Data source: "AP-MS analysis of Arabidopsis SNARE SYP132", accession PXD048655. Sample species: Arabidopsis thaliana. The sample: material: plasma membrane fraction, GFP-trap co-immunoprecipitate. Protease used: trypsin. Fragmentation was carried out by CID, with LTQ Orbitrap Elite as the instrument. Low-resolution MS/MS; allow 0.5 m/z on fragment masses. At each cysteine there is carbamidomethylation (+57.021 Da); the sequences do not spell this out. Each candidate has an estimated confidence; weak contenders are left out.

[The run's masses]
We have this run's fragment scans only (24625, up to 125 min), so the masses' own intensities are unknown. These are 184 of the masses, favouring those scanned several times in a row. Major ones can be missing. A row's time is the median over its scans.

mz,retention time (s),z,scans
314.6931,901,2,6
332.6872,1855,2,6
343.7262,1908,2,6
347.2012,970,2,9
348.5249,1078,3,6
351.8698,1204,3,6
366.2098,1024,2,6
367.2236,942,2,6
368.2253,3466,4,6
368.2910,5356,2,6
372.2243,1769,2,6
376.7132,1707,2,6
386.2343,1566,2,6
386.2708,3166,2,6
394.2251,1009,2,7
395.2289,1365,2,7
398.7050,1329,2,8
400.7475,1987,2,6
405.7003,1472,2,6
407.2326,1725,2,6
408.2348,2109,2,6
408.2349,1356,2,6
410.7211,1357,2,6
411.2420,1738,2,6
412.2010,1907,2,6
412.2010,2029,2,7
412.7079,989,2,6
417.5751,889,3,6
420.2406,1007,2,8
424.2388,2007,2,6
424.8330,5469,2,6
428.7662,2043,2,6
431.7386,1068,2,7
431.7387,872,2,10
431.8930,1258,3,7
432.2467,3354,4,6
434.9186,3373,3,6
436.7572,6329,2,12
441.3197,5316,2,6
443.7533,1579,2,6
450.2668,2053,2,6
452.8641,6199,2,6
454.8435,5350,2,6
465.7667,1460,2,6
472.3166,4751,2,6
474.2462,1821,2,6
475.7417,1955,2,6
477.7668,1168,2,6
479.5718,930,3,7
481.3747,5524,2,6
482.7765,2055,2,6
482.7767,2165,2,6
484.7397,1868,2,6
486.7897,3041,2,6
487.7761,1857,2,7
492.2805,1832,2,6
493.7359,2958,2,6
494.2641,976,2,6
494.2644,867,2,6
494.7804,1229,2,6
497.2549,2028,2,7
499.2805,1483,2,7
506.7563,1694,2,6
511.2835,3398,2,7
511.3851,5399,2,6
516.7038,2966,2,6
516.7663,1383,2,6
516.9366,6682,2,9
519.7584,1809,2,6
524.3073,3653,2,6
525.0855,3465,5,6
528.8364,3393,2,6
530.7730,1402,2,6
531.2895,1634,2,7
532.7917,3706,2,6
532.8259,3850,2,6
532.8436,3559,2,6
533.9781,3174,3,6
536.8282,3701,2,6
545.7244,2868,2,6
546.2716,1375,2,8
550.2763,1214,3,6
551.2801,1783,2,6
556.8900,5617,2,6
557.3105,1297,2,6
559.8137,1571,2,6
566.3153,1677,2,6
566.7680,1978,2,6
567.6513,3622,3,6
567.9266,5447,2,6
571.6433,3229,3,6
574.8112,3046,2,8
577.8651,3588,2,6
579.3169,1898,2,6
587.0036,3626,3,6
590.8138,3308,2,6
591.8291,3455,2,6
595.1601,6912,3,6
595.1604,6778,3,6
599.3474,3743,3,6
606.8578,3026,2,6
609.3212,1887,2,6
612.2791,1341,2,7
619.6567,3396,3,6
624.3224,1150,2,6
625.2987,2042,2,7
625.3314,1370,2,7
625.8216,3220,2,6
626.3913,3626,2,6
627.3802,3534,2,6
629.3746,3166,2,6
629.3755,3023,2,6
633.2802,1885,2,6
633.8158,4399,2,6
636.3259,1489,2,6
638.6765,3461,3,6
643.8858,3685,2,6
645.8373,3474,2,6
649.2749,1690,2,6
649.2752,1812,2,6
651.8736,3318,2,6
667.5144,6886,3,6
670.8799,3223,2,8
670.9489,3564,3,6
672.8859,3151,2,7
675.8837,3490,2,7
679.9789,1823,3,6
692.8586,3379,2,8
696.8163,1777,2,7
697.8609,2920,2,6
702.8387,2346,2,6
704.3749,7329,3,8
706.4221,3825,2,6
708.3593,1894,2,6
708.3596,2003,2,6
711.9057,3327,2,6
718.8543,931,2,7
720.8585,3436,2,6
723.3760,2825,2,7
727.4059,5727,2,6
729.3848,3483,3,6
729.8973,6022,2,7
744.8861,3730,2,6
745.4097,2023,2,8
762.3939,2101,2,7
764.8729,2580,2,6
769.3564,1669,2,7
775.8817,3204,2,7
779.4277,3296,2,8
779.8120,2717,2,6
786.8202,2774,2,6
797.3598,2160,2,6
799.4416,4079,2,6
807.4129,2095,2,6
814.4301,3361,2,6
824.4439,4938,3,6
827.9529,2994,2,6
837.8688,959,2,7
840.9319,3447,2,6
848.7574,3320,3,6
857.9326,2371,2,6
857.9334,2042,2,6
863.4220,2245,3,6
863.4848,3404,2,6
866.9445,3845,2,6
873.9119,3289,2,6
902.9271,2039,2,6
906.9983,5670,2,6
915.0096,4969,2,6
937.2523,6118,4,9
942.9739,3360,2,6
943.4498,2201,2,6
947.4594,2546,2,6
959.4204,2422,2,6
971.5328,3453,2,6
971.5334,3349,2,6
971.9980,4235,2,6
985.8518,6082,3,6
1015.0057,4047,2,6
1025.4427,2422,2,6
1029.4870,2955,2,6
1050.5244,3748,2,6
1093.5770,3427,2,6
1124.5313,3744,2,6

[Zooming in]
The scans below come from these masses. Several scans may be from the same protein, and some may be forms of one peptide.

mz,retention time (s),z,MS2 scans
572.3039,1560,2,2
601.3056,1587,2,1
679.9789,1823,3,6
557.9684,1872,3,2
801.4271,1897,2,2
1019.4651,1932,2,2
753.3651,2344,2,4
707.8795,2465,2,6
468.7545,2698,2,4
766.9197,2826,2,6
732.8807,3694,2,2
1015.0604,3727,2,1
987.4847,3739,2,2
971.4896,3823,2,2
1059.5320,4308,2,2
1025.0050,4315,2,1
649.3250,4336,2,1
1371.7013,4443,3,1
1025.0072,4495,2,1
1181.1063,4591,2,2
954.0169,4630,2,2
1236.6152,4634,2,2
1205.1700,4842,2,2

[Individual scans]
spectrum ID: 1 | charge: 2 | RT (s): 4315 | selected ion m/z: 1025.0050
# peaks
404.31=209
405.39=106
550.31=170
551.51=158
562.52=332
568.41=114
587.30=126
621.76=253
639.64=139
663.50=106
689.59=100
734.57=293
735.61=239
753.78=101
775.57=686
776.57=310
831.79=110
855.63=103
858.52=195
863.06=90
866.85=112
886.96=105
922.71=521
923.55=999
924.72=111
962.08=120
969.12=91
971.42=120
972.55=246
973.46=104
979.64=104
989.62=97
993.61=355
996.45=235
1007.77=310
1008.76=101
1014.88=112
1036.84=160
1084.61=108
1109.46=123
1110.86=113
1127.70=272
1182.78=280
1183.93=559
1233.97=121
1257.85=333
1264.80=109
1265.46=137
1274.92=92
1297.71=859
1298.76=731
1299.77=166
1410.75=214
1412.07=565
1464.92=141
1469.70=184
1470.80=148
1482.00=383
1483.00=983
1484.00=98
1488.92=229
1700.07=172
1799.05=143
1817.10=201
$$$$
Explained peaks: 404.31 y4 or b4-NH3, 550.31 b5-H2O, 562.52 y6, 568.41 b5, 639.64 b6, 734.57 b7-H2O, 775.57 y9, 776.57 y9 iso1, 922.71 y10, 996.45 b9-H2O or y19++, 1127.70 b10, 1182.78 y12, 1274.92 b11, 1297.71 y13, 1298.76 y13 iso1, 1410.75 y14, 1464.92 y15-NH3, 1469.70 b14-H2O, 1482.00 y15, 1799.05 b18-NH3
Putative peptide: GFTN(deam)FALDFLM(ox)GGVSAAVSK (0.85)

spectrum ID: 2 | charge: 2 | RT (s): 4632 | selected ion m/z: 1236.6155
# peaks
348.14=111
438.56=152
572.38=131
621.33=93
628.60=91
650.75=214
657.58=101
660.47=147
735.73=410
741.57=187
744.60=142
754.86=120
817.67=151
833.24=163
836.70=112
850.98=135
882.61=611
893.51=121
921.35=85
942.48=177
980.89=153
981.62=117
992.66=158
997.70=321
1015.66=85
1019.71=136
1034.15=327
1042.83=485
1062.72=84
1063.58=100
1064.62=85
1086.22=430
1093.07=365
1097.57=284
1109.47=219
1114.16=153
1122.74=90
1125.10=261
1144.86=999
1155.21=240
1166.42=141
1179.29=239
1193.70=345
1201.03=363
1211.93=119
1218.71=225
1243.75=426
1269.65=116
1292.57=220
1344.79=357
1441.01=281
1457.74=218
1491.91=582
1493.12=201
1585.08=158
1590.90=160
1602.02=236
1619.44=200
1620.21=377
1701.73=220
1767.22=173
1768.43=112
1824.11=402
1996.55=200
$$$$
Explained peaks: 572.38 y5, 735.73 y6, 882.61 y7, 981.62 b9, 997.70 y8, 1042.83 y17++, 1086.22 y18++, 1144.86 y9, 1243.75 y10, 1344.79 y11, 1457.74 b13-H2O, 1491.91 y12, 1590.90 b14, 1602.02 y13-H2O, 1620.21 y13, 1767.22 y14, 1824.11 y15
Putative peptide: ISTSPYGFQFTVFDFYNAVLR (0.99)

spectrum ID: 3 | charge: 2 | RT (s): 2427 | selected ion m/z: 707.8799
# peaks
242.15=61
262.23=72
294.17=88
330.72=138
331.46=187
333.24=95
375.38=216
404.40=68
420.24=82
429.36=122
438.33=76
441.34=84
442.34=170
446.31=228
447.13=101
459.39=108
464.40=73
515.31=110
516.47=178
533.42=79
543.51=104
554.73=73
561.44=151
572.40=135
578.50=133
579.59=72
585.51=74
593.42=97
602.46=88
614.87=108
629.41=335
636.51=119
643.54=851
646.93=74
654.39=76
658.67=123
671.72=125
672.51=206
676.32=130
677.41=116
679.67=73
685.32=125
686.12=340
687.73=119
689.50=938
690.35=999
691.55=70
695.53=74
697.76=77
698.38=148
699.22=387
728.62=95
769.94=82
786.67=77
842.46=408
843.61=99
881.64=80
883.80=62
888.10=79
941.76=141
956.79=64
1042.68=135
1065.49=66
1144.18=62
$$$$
Explained peaks: 331.46 y3, 441.34 y4-H2O, 442.34 y4-NH3, 446.31 a5, 459.39 y4, 572.40 y5, 629.41 y6, 658.67 y13++, 699.22 parent-H2O++, 728.62 y7, 786.67 b8, 842.46 y8, 941.76 y9, 956.79 b10, 1042.68 y10
Putative peptide: VN(deam)GTTVNVGIQPSK (0.98)

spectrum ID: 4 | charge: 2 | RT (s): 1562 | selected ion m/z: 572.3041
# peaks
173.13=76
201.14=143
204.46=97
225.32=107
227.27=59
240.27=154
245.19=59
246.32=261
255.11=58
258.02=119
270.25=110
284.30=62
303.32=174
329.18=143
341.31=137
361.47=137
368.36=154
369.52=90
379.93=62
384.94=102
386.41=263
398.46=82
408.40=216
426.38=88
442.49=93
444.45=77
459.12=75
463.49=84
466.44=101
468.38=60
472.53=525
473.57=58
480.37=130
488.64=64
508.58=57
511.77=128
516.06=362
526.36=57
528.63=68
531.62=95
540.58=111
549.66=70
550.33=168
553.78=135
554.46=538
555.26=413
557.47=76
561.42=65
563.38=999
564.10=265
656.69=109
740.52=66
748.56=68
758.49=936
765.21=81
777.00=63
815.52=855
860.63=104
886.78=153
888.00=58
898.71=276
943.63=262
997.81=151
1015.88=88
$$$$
Explained peaks: 173.13 a2, 201.14 b2, 240.27 b3-H2O, 246.32 y2, 329.18 b4, 361.47 y3, 368.36 b5-H2O, 379.93 y7++, 386.41 b5, 408.40 y8++, 442.49 y4-H2O, 472.53 y10++, 516.06 y11++, 557.47 y5-NH3, 563.38 parent-H2O++, 740.52 y7-H2O, 758.49 y7, 815.52 y8, 886.78 y9, 898.71 b10, 943.63 y10, 997.81 b11
Putative peptide: LSGAGPSNVDVK (0.99)

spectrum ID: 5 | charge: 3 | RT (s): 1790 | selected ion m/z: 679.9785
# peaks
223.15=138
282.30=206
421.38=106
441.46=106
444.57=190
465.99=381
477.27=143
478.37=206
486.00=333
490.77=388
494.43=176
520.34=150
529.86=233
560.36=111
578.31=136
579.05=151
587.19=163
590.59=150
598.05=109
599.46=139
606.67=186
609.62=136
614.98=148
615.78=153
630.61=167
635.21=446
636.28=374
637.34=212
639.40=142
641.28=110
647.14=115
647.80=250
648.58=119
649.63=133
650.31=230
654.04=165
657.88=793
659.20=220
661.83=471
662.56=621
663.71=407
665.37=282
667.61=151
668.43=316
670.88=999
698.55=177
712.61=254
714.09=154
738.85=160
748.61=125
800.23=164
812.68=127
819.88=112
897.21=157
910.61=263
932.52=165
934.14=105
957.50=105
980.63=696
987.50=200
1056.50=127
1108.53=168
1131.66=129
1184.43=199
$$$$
Explained peaks: 465.99 b9++, 490.77 y9++, 494.43 b10++, 520.34 y5-NH3, 529.86 b11++, 578.31 b12++, 665.37 y6, 712.61 b7, 932.52 b19++, 980.63 y9, 987.50 b10, 1108.53 y11
Putative peptide: QQNQGGVAM(ox)GAPAFQGGM(ox)TR (0.90)

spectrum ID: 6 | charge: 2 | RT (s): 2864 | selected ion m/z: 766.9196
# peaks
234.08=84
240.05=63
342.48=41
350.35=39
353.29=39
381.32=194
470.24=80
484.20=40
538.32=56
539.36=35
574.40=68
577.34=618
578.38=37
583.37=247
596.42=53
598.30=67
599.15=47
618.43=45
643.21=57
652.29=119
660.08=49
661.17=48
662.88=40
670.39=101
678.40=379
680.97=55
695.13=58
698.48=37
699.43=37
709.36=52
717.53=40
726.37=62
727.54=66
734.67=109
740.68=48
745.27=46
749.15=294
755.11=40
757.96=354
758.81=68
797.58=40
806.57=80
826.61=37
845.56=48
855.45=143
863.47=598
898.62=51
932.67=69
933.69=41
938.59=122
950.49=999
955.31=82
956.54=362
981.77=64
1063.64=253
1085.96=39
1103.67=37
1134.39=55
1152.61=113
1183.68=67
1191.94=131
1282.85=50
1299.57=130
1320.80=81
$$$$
Explained peaks: 234.08 y2, 381.32 y3, 470.24 b4, 577.34 y5, 578.38 y5 iso1, 583.37 b5, 596.42 y11++, 652.29 b6-H2O, 670.39 b6, 678.40 y6, 699.43 a7, 709.36 b7-H2O, 717.53 y13++, 727.54 b7, 757.96 parent-H2O++, 806.57 y7, 845.56 y8-H2O, 855.45 b8, 863.47 y8, 938.59 b9-H2O, 950.49 y9, 956.54 b9, 1063.64 y10, 1152.61 b11, 1299.57 b12, 1320.80 y12
Putative peptide: VLEQLSGQTPVFSK (0.99)

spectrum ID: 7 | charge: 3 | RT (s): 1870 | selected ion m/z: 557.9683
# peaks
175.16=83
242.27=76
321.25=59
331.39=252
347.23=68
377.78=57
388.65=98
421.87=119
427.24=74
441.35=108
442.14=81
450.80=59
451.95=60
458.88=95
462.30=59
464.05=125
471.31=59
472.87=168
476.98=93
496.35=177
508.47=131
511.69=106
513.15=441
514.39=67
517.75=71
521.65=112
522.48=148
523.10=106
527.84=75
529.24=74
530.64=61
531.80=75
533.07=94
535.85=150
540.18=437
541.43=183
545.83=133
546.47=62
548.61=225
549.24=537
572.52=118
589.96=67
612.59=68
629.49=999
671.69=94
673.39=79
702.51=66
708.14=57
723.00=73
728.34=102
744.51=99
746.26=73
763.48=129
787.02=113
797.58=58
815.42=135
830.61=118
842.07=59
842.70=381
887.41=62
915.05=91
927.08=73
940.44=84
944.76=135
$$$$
Compared with scan 3, this peptide measures about 257.14 Da heavier. Shared peaks include scan 3's y3, y5, y6 and y8.
Explained peaks: 331.39 y3, 421.87 y8++, 464.05 b9-H2O++, 472.87 b9++, 572.52 y5, 629.49 y6, 671.69 b13++, 708.14 y14++, 830.61 b8, 842.70 y8, 944.76 b9
Putative peptide: EKVN(deam)GTTVNVGIQPSK (0.98)

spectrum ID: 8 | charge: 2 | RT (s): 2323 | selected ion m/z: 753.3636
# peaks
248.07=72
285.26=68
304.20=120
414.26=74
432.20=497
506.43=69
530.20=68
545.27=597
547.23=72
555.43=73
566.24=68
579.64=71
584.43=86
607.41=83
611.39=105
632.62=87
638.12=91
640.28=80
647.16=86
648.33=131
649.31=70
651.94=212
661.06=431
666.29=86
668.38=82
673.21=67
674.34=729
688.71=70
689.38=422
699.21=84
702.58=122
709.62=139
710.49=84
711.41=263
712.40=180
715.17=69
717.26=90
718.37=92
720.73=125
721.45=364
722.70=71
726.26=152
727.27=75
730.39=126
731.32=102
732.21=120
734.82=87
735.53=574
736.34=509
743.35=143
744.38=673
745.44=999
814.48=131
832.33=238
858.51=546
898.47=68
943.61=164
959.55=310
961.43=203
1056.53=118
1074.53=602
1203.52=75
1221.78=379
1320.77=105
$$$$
Explained peaks: 285.26 b3, 304.20 y2, 432.20 y3 or b4, 530.20 b5-NH3, 545.27 y4, 547.23 b5, 611.39 y10++, 648.33 b6, 649.31 b6 iso1, 651.94 y11-H2O++, 661.06 y11++, 674.34 y5, 743.35 b7-H2O, 744.38 parent-H2O++, 745.44 y6, 814.48 b8-H2O, 832.33 b8, 858.51 y7, 959.55 y8, 961.43 b9, 1056.53 b10-H2O or y9-H2O, 1074.53 y9, 1203.52 y10-H2O, 1320.77 y11
Putative peptide: GQVM(ox)DTLAEIQER (0.99)

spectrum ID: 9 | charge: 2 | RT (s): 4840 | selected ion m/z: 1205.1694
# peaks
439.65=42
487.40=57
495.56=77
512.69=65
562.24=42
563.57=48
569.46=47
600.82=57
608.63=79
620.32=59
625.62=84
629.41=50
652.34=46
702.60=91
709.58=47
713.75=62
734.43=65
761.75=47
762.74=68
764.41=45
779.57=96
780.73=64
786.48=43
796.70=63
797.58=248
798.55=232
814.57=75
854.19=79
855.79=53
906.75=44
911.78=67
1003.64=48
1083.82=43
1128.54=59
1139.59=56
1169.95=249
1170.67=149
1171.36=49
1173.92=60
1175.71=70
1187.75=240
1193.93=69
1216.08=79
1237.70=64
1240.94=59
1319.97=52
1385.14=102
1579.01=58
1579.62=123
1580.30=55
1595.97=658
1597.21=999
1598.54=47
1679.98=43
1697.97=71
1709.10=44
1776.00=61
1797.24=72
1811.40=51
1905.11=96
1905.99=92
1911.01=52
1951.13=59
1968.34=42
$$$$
Explained peaks: 487.40 y4, 713.75 y6, 786.48 a8, 796.70 b8-H2O, 797.58 b8-NH3, 814.57 b8, 855.79 y8, 911.78 b9, 1169.95 y11, 1240.94 b12, 1579.01 y15-NH3, 1595.97 y15, 1679.98 b17-NH3, 1709.10 y16, 1905.11 b19-H2O, 1905.99 b19-H2O iso1
Putative peptide: NSQLGNSIPDTISNIAALLQVLK (0.90)

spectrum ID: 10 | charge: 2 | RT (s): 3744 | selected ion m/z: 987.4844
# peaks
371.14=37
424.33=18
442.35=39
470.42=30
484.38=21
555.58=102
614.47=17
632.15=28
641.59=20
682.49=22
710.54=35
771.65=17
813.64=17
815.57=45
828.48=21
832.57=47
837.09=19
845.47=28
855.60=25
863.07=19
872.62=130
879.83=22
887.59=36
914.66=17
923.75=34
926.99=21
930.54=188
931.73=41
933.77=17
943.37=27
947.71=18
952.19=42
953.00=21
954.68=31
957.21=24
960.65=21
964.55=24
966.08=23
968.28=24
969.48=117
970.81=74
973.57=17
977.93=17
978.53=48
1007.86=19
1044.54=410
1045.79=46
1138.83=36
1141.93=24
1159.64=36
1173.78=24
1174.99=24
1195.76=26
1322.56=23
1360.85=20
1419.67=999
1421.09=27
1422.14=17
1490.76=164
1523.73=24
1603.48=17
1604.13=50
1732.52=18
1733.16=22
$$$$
Explained peaks: 484.38 b4, 555.58 b5, 614.47 y4, 710.54 y10++, 815.57 b7, 832.57 y5, 930.54 b8, 931.73 b8 iso1, 978.53 parent-H2O++, 1044.54 y7, 1159.64 y8, 1322.56 y9, 1419.67 y10, 1490.76 y11, 1523.73 b12
Putative peptide: LKELAPYDPDW(diox)YYIR (0.90)

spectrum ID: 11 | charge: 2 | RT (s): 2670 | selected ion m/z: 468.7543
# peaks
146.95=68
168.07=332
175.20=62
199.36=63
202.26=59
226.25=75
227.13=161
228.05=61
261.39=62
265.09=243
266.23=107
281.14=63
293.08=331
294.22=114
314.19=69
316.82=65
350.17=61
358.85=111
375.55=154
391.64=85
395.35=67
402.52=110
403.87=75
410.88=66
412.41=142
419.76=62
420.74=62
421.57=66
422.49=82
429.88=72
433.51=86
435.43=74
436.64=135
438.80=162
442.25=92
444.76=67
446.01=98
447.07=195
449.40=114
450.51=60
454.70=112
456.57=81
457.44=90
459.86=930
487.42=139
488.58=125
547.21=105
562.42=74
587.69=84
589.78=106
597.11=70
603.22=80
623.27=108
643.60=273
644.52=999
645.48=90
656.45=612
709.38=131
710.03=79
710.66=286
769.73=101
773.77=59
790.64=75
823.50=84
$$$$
Explained peaks: 265.09 a2, 293.08 b2, 350.17 b3, 375.55 y3, 449.40 b4, 459.86 parent-H2O++, 562.42 b5, 587.69 y5, 644.52 y6, 645.48 y6 iso1, 790.64 b7
Putative peptide: YEGVILN(deam)K (0.95)

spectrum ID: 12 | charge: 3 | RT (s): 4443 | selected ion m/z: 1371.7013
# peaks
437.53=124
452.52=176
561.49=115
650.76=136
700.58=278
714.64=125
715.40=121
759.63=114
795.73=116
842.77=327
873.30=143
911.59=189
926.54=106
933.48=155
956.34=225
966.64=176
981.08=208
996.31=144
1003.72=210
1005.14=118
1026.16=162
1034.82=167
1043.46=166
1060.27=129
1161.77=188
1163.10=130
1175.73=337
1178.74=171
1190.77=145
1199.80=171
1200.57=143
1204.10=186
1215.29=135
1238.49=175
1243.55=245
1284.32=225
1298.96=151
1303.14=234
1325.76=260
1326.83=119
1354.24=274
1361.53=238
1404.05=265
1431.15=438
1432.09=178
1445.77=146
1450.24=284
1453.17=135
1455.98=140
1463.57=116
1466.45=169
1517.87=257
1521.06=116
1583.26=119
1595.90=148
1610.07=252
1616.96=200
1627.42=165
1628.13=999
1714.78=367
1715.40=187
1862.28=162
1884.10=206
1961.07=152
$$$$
Explained peaks: 714.64 y6-NH3, 759.63 b14++, 842.77 y7-H2O, 996.31 b18-H2O++, 1005.14 b18++, 1204.10 b11, 1298.96 y23++, 1303.14 b12 or y11, 1431.15 b13, 1432.09 b13 iso1, 1455.98 y26++, 1610.07 y14-H2O, 1628.13 y14, 1714.78 y15, 1862.28 y16, 1961.07 y17
Putative peptide: LGIRPFSYGLVVQSVYDNGSVFSPEVLDLTEDQLVEK (0.90)

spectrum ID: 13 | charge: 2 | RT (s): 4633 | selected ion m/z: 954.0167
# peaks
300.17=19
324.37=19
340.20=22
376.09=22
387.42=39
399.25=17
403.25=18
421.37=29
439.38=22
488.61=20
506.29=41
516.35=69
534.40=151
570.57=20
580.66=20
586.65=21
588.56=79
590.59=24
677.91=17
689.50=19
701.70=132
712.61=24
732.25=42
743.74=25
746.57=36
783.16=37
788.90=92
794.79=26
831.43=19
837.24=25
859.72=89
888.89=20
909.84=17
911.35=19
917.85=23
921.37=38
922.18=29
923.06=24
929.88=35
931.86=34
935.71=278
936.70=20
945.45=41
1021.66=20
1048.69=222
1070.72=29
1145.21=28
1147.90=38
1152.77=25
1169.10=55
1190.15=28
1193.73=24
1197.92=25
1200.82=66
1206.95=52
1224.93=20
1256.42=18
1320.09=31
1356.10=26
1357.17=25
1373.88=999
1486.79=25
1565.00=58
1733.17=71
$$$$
Explained peaks: 387.42 y3, 421.37 b4, 516.35 b5-H2O, 534.40 b5, 570.57 y5-H2O, 588.56 y5, 701.70 y6, 788.90 y7, 837.24 y15++, 859.72 b8, 917.85 y8-H2O, 935.71 y8, 936.70 y8 iso1, 945.45 parent-H2O++, 1048.69 y9, 1147.90 y10, 1206.95 b11, 1320.09 b12, 1356.10 y12-H2O, 1357.17 y12-H2O iso1, 1373.88 y12, 1733.17 b16
Putative peptide: FSGEIPEVLFSLSNLVR (0.99)

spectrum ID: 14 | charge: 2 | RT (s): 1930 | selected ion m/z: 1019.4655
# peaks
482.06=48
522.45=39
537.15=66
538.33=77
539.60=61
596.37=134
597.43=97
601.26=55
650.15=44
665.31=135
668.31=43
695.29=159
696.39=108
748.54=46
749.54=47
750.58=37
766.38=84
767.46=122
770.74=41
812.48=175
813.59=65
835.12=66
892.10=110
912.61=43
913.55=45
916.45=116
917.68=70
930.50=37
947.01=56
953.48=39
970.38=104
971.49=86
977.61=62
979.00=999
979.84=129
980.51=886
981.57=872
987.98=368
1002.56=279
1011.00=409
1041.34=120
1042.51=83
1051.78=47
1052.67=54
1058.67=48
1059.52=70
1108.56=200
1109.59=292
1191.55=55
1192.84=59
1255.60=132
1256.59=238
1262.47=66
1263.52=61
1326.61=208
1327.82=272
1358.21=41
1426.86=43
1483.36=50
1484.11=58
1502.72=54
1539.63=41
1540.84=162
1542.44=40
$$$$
The same neutral mass as scan 5, at another charge, but 2 min later. Recurring here: scan 5's y6, y9 and y11.
Explained peaks: 537.15 y5, 538.33 b5-H2O, 596.37 b6-NH3, 665.31 y6, 695.29 b7-NH3, 766.38 b8-NH3, 812.48 y7, 813.59 y7 iso1, 913.55 b9-NH3, 930.50 b9, 970.38 b10-NH3, 980.51 y9, 1108.56 y11, 1255.60 y12, 1326.61 y13, 1540.84 b16-H2O
Putative peptide: QQNQGGVAM(ox)GAPAFQGGM(ox)TR (0.90)

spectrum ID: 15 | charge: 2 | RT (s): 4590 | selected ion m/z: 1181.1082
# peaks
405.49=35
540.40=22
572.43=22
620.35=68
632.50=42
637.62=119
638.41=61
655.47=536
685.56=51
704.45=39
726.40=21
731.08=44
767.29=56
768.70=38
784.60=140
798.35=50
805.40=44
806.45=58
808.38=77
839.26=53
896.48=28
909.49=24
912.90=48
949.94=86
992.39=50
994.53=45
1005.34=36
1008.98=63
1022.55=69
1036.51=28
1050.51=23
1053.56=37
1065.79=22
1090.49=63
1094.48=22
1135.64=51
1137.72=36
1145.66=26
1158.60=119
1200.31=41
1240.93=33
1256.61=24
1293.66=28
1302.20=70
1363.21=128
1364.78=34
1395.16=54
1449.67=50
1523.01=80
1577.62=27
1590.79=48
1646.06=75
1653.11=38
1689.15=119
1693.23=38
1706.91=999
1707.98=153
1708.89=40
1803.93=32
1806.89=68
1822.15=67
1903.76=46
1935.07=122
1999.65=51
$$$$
Explained peaks: 540.40 b6, 572.43 y5, 637.62 b7-H2O, 655.47 b7, 685.56 y6, 784.60 y7, 1050.51 b11-H2O, 1137.72 b12-H2O, 1293.66 y11, 1449.67 b14, 1523.01 y13, 1577.62 b15, 1689.15 y15-H2O, 1706.91 y15, 1707.98 y15 iso1, 1803.93 y16-H2O, 1822.15 y16, 1935.07 y17
Putative peptide: PGNTGLDPSQTSFFQVLNIPTK (0.99)

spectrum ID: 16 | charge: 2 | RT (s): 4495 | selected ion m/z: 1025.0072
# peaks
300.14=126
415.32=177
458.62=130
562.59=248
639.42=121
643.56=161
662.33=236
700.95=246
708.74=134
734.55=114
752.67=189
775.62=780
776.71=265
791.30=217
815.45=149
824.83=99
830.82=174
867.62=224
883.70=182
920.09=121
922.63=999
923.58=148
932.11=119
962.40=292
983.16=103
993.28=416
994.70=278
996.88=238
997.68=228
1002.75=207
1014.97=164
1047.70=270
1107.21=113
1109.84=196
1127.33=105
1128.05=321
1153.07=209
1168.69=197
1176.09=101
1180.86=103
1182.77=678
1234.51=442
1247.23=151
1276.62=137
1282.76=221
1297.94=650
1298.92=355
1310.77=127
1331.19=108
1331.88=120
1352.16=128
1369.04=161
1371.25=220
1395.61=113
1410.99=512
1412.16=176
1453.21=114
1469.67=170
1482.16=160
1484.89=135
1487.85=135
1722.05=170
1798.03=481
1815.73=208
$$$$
The same precursor as scan 1, but 3 min later. The peaks in common include scan 1's b6, y6, y9, y10, y12, y13, y14 and y15.
Explained peaks: 562.59 y6, 639.42 b6, 643.56 y7-H2O, 734.55 b7-H2O, 752.67 b7, 775.62 y9, 776.71 y9 iso1, 867.62 b8, 922.63 y10, 923.58 y10 iso1, 996.88 y19++ or b9-H2O, 1109.84 b10-H2O, 1182.77 y12, 1297.94 y13, 1298.92 y13 iso1, 1331.88 b12, 1410.99 y14, 1412.16 y14 iso1, 1482.16 y15, 1487.85 b14, 1798.03 b18-H2O
Putative peptide: GFTN(deam)FALDFLM(ox)GGVSAAVSK (0.80)

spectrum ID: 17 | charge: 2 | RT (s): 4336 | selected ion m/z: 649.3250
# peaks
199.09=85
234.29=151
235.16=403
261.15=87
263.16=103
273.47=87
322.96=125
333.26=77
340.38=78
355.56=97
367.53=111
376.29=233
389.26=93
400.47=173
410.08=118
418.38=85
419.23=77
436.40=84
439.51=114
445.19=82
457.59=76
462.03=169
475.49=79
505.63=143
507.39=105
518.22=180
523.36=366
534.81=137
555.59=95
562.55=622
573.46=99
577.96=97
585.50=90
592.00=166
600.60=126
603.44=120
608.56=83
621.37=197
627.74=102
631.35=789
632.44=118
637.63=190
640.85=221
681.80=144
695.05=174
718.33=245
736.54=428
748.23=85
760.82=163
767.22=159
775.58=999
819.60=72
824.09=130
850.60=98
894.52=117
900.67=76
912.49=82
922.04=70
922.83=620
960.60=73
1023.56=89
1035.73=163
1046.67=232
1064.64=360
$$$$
Relative to scan 1, this peptide measures about 751.36 Da lighter. The peaks in common include that scan's y6, y9 and y10. Moved by the same mass: scan 1's b10 to 376.29 (b3 here), b11 to 523.36 (b4 here).
Explained peaks: 234.29 y2, 235.16 a2, 263.16 b2, 333.26 y3, 376.29 b3, 462.03 y10++, 475.49 y5, 523.36 b4, 562.55 y6, 592.00 y12++, 736.54 b7, 775.58 y9, 894.52 b9, 922.83 y10, 1035.73 y11, 1046.67 b11-H2O, 1064.64 b11
Putative peptide: DFLM(ox)GGVSAAVSK (0.99)

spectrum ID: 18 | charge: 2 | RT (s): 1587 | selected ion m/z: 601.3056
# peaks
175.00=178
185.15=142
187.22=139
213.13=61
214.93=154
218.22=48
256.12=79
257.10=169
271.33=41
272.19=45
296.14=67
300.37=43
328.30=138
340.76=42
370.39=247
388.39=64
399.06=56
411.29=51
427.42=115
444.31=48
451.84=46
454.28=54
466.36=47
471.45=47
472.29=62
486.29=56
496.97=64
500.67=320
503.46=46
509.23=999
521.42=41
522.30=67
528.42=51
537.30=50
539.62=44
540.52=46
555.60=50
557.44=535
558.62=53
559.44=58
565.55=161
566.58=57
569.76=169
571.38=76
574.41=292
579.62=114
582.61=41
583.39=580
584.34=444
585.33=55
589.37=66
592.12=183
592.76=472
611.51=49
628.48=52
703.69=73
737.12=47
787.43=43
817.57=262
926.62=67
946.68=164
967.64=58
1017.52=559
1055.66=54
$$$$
Explained peaks: 185.15 b2, 218.22 y2, 256.12 b3, 370.39 y4-H2O, 388.39 y4, 471.45 a5, 509.23 y10++, 574.41 y6, 592.76 parent-H2O++, 628.48 b6, 817.57 y8, 946.68 y9, 967.64 b10-NH3, 1017.52 y10, 1055.66 b11
Putative peptide: ALAENEGEGIAK (0.50); else ALAENEGEGLAK (0.50)
The I/L forms fit the peaks equally well.

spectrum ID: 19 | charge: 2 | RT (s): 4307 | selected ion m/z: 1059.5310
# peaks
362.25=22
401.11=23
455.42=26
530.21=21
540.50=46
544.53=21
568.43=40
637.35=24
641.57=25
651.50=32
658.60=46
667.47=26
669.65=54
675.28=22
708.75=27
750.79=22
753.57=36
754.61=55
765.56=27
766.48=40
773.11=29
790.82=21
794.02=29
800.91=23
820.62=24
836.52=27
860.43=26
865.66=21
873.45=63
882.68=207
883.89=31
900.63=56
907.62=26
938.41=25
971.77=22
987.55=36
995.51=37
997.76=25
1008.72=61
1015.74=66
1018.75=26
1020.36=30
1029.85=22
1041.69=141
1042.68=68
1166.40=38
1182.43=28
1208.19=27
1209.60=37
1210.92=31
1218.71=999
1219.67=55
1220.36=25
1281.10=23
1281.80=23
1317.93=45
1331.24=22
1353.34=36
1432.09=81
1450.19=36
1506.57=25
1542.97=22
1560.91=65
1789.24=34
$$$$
Explained peaks: 540.50 b5-H2O, 651.50 y5, 669.65 b6-H2O, 750.79 y6, 882.68 b8-H2O, 900.63 b8, 997.76 b9, 1008.72 y8, 1218.71 y10, 1219.67 y10 iso1, 1317.93 y11, 1432.09 y12, 1542.97 y13-H2O, 1560.91 y13, 1789.24 y15
Putative peptide: ETVDLENVPIEEVFESLR (0.99)

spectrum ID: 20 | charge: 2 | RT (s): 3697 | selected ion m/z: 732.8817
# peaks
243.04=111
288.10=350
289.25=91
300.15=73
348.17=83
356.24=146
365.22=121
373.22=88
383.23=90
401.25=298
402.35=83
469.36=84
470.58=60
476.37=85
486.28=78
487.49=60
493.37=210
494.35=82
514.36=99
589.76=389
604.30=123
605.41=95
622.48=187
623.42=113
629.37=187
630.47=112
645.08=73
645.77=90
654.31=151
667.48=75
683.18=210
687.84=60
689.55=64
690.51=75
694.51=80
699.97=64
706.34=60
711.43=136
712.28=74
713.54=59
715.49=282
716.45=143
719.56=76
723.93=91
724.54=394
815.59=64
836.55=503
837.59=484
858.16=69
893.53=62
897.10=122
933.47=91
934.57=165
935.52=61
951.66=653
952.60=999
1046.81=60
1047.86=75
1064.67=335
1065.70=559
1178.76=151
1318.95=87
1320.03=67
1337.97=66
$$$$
Explained peaks: 288.10 b3, 348.17 y2-NH3, 365.22 y2, 373.22 a4, 383.23 b4-H2O, 401.25 b4, 402.35 b4 iso1, 476.37 y3-NH3 or y7++, 486.28 a5, 493.37 y3, 494.35 y3 iso1, 514.36 b5, 589.76 y9++, 604.30 y4-H2O, 622.48 y4, 629.37 b6, 645.08 y10-H2O++, 723.93 parent-H2O++, 815.59 a8, 836.55 y6, 933.47 y7-H2O, 934.57 y7-NH3, 935.52 y7-NH3 iso1, 951.66 y7, 1064.67 y8
Putative peptide: TGELIDTIEKW(diox)K (0.90)

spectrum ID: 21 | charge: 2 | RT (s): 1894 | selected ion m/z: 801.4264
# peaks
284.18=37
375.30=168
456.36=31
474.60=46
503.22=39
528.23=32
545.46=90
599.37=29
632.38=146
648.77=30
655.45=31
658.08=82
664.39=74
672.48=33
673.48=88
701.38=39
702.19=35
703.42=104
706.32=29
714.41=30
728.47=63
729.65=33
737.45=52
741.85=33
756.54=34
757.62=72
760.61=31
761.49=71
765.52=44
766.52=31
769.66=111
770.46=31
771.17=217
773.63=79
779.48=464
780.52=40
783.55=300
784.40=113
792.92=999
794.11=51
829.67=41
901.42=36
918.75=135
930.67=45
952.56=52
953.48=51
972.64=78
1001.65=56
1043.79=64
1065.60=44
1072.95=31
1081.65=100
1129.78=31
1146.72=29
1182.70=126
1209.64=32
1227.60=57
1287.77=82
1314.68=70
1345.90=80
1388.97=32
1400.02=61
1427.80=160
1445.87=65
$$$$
Explained peaks: 456.36 y4-NH3, 655.45 y7-NH3, 658.08 b14++, 672.48 y7, 673.48 a7, 701.38 b7, 756.54 y8-NH3, 773.63 y8, 792.92 parent-H2O++, 829.67 b8, 930.67 b9, 972.64 y10, 1001.65 b10, 1043.79 y11, 1129.78 b12, 1287.77 y13, 1314.68 b14, 1427.80 b15, 1445.87 y15
Putative peptide: RGTPFAAQTAAGNAIR (0.99)

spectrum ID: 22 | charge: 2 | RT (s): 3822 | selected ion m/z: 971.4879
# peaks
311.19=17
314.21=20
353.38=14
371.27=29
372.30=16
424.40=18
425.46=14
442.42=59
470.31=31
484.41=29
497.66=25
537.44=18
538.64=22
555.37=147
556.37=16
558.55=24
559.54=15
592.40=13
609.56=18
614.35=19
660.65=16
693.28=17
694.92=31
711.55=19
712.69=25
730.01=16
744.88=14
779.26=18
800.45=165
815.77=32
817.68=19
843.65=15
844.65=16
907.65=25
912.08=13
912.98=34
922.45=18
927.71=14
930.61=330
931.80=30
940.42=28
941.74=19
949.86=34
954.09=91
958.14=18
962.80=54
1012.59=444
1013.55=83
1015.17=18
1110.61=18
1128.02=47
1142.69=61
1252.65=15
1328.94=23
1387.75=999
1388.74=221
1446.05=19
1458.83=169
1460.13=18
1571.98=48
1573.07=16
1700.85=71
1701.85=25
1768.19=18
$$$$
Relative to scan 10, this peptide measures about 31.99 Da lighter. Recurring here: scan 10's b4, b5, b7 and b8. Shifted by that mass: that scan's y5 to 800.45, y7 to 1012.59, y10 to 1387.75, y11 to 1458.83.
Explained peaks: 371.27 b3, 484.41 b4, 538.64 b5-NH3, 555.37 b5, 556.37 b5 iso1, 800.45 y5, 815.77 b7, 930.61 b8, 931.80 b8 iso1, 962.80 parent-H2O++, 1012.59 y7, 1013.55 y7 iso1, 1142.69 b10, 1328.94 b11, 1387.75 y10, 1388.74 y10 iso1, 1458.83 y11, 1571.98 y12, 1573.07 y12 iso1, 1700.85 y13, 1701.85 y13 iso1
Putative peptide: LKELAPYDPDWYYIR (0.99)

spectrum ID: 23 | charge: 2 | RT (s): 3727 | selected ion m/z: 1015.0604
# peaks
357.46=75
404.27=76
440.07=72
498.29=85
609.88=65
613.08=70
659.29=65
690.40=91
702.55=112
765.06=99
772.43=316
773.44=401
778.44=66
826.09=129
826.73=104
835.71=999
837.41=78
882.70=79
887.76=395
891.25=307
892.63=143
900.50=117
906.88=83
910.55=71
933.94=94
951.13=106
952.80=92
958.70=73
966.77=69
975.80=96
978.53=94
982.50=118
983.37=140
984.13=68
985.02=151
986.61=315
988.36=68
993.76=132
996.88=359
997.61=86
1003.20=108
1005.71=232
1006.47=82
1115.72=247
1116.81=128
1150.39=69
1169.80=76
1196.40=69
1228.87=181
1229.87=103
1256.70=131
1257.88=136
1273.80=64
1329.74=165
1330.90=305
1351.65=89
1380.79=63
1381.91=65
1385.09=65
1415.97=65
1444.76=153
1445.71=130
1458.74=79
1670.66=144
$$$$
Explained peaks: 404.27 y4, 772.43 y8, 826.73 y16-H2O++, 835.71 y16++, 887.76 y9, 891.25 y17-H2O++, 986.61 y10, 1005.71 parent-H2O++, 1115.72 y11, 1116.81 y11 iso1, 1228.87 y12, 1229.87 y12 iso1, 1256.70 b11, 1329.74 y13, 1380.79 b13-H2O, 1381.91 b13-NH3, 1444.76 y14, 1445.71 y14 iso1
Putative peptide: TKEPKDTLEVDAALIATGR via the M+1 peak (0.90)

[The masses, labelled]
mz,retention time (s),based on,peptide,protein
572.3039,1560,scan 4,LSGAGPSNVDVK,WAK1 (or a close relative)
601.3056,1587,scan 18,ALAENEGEGIAK (I or L uncertain),LPD1 (or a close relative)
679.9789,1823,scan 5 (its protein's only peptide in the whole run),QQNQGGVAM(ox)GAPAFQGGM(ox)TR,PCR1 (rests on one peptide)
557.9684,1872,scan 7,EKVN(deam)GTTVNVGIQPSK,RPL26A
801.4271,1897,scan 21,RGTPFAAQTAAGNAIR,rps11
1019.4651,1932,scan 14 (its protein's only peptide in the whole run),QQNQGGVAM(ox)GAPAFQGGM(ox)TR,PCR1 (rests on one peptide)
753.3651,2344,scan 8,GQVM(ox)DTLAEIQER,SYP132
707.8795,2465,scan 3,VN(deam)GTTVNVGIQPSK,RPL26A
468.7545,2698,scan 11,YEGVILN(deam)K,RPL11A (or a close relative)
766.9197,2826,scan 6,VLEQLSGQTPVFSK,RPL11A (or a close relative)
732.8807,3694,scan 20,TGELIDTIEKW(diox)K,RPL24
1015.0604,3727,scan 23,TKEPKDTLEVDAALIATGR via the M+1 peak,LPD1 (or a close relative)
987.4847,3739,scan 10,LKELAPYDPDW(diox)YYIR,RPS19A (or a close relative)
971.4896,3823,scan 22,LKELAPYDPDWYYIR,RPS19A (or a close relative)
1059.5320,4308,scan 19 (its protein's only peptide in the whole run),ETVDLENVPIEEVFESLR,AHA11 (rests on one peptide)
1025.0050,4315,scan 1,GFTN(deam)FALDFLM(ox)GGVSAAVSK,AAC1
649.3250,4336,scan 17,DFLM(ox)GGVSAAVSK,AAC1 (or a close relative)
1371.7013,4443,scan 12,LGIRPFSYGLVVQSVYDNGSVFSPEVLDLTEDQLVEK,RPP0B (or a close relative)
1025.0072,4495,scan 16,GFTN(deam)FALDFLM(ox)GGVSAAVSK (uncertain),"AAC1, if the peptide is right"
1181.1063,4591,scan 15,PGNTGLDPSQTSFFQVLNIPTK,RPP0B (or a close relative)
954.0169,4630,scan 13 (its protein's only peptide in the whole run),FSGEIPEVLFSLSNLVR,RLK902 (rests on one peptide)
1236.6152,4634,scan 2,ISTSPYGFQFTVFDFYNAVLR,ESM1
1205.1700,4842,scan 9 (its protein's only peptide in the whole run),NSQLGNSIPDTISNIAALLQVLK,PTAC5 (rests on one peptide)

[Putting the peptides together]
- Scans 1 and 17: 2 peptides of ADP,ATP carrier protein 1, mitochondrial (AAC1, P31167). These scans cover residues 76-95 of its 381 residues. 1 of the peptides could also come from a close relative. Scan 16 may belong here too.
- Scans 3 and 7: 2 peptides of Large ribosomal subunit protein uL24z (RPL26A, P51414). These scans cover residues 87-102 of its 146 residues.
- Scans 6 and 11: 2 peptides of Large ribosomal subunit protein uL5z (RPL11A, P42795). These scans cover residues 38-51 and 169-176 of its 182 residues. Each could also come from a close relative.
- Scans 12 and 15: 2 peptides of Large ribosomal subunit protein uL10y (RPP0B, Q42112). These scans cover residues 127-148 and 180-216 of its 320 residues. Each could also come from a close relative.
- Scans 18 and 23: 2 peptides of Dihydrolipoyl dehydrogenase 1, chloroplastic (LPD1, A8MS68). These scans cover residues 340-358 and 481-492 of its 623 residues. Each could also come from a close relative.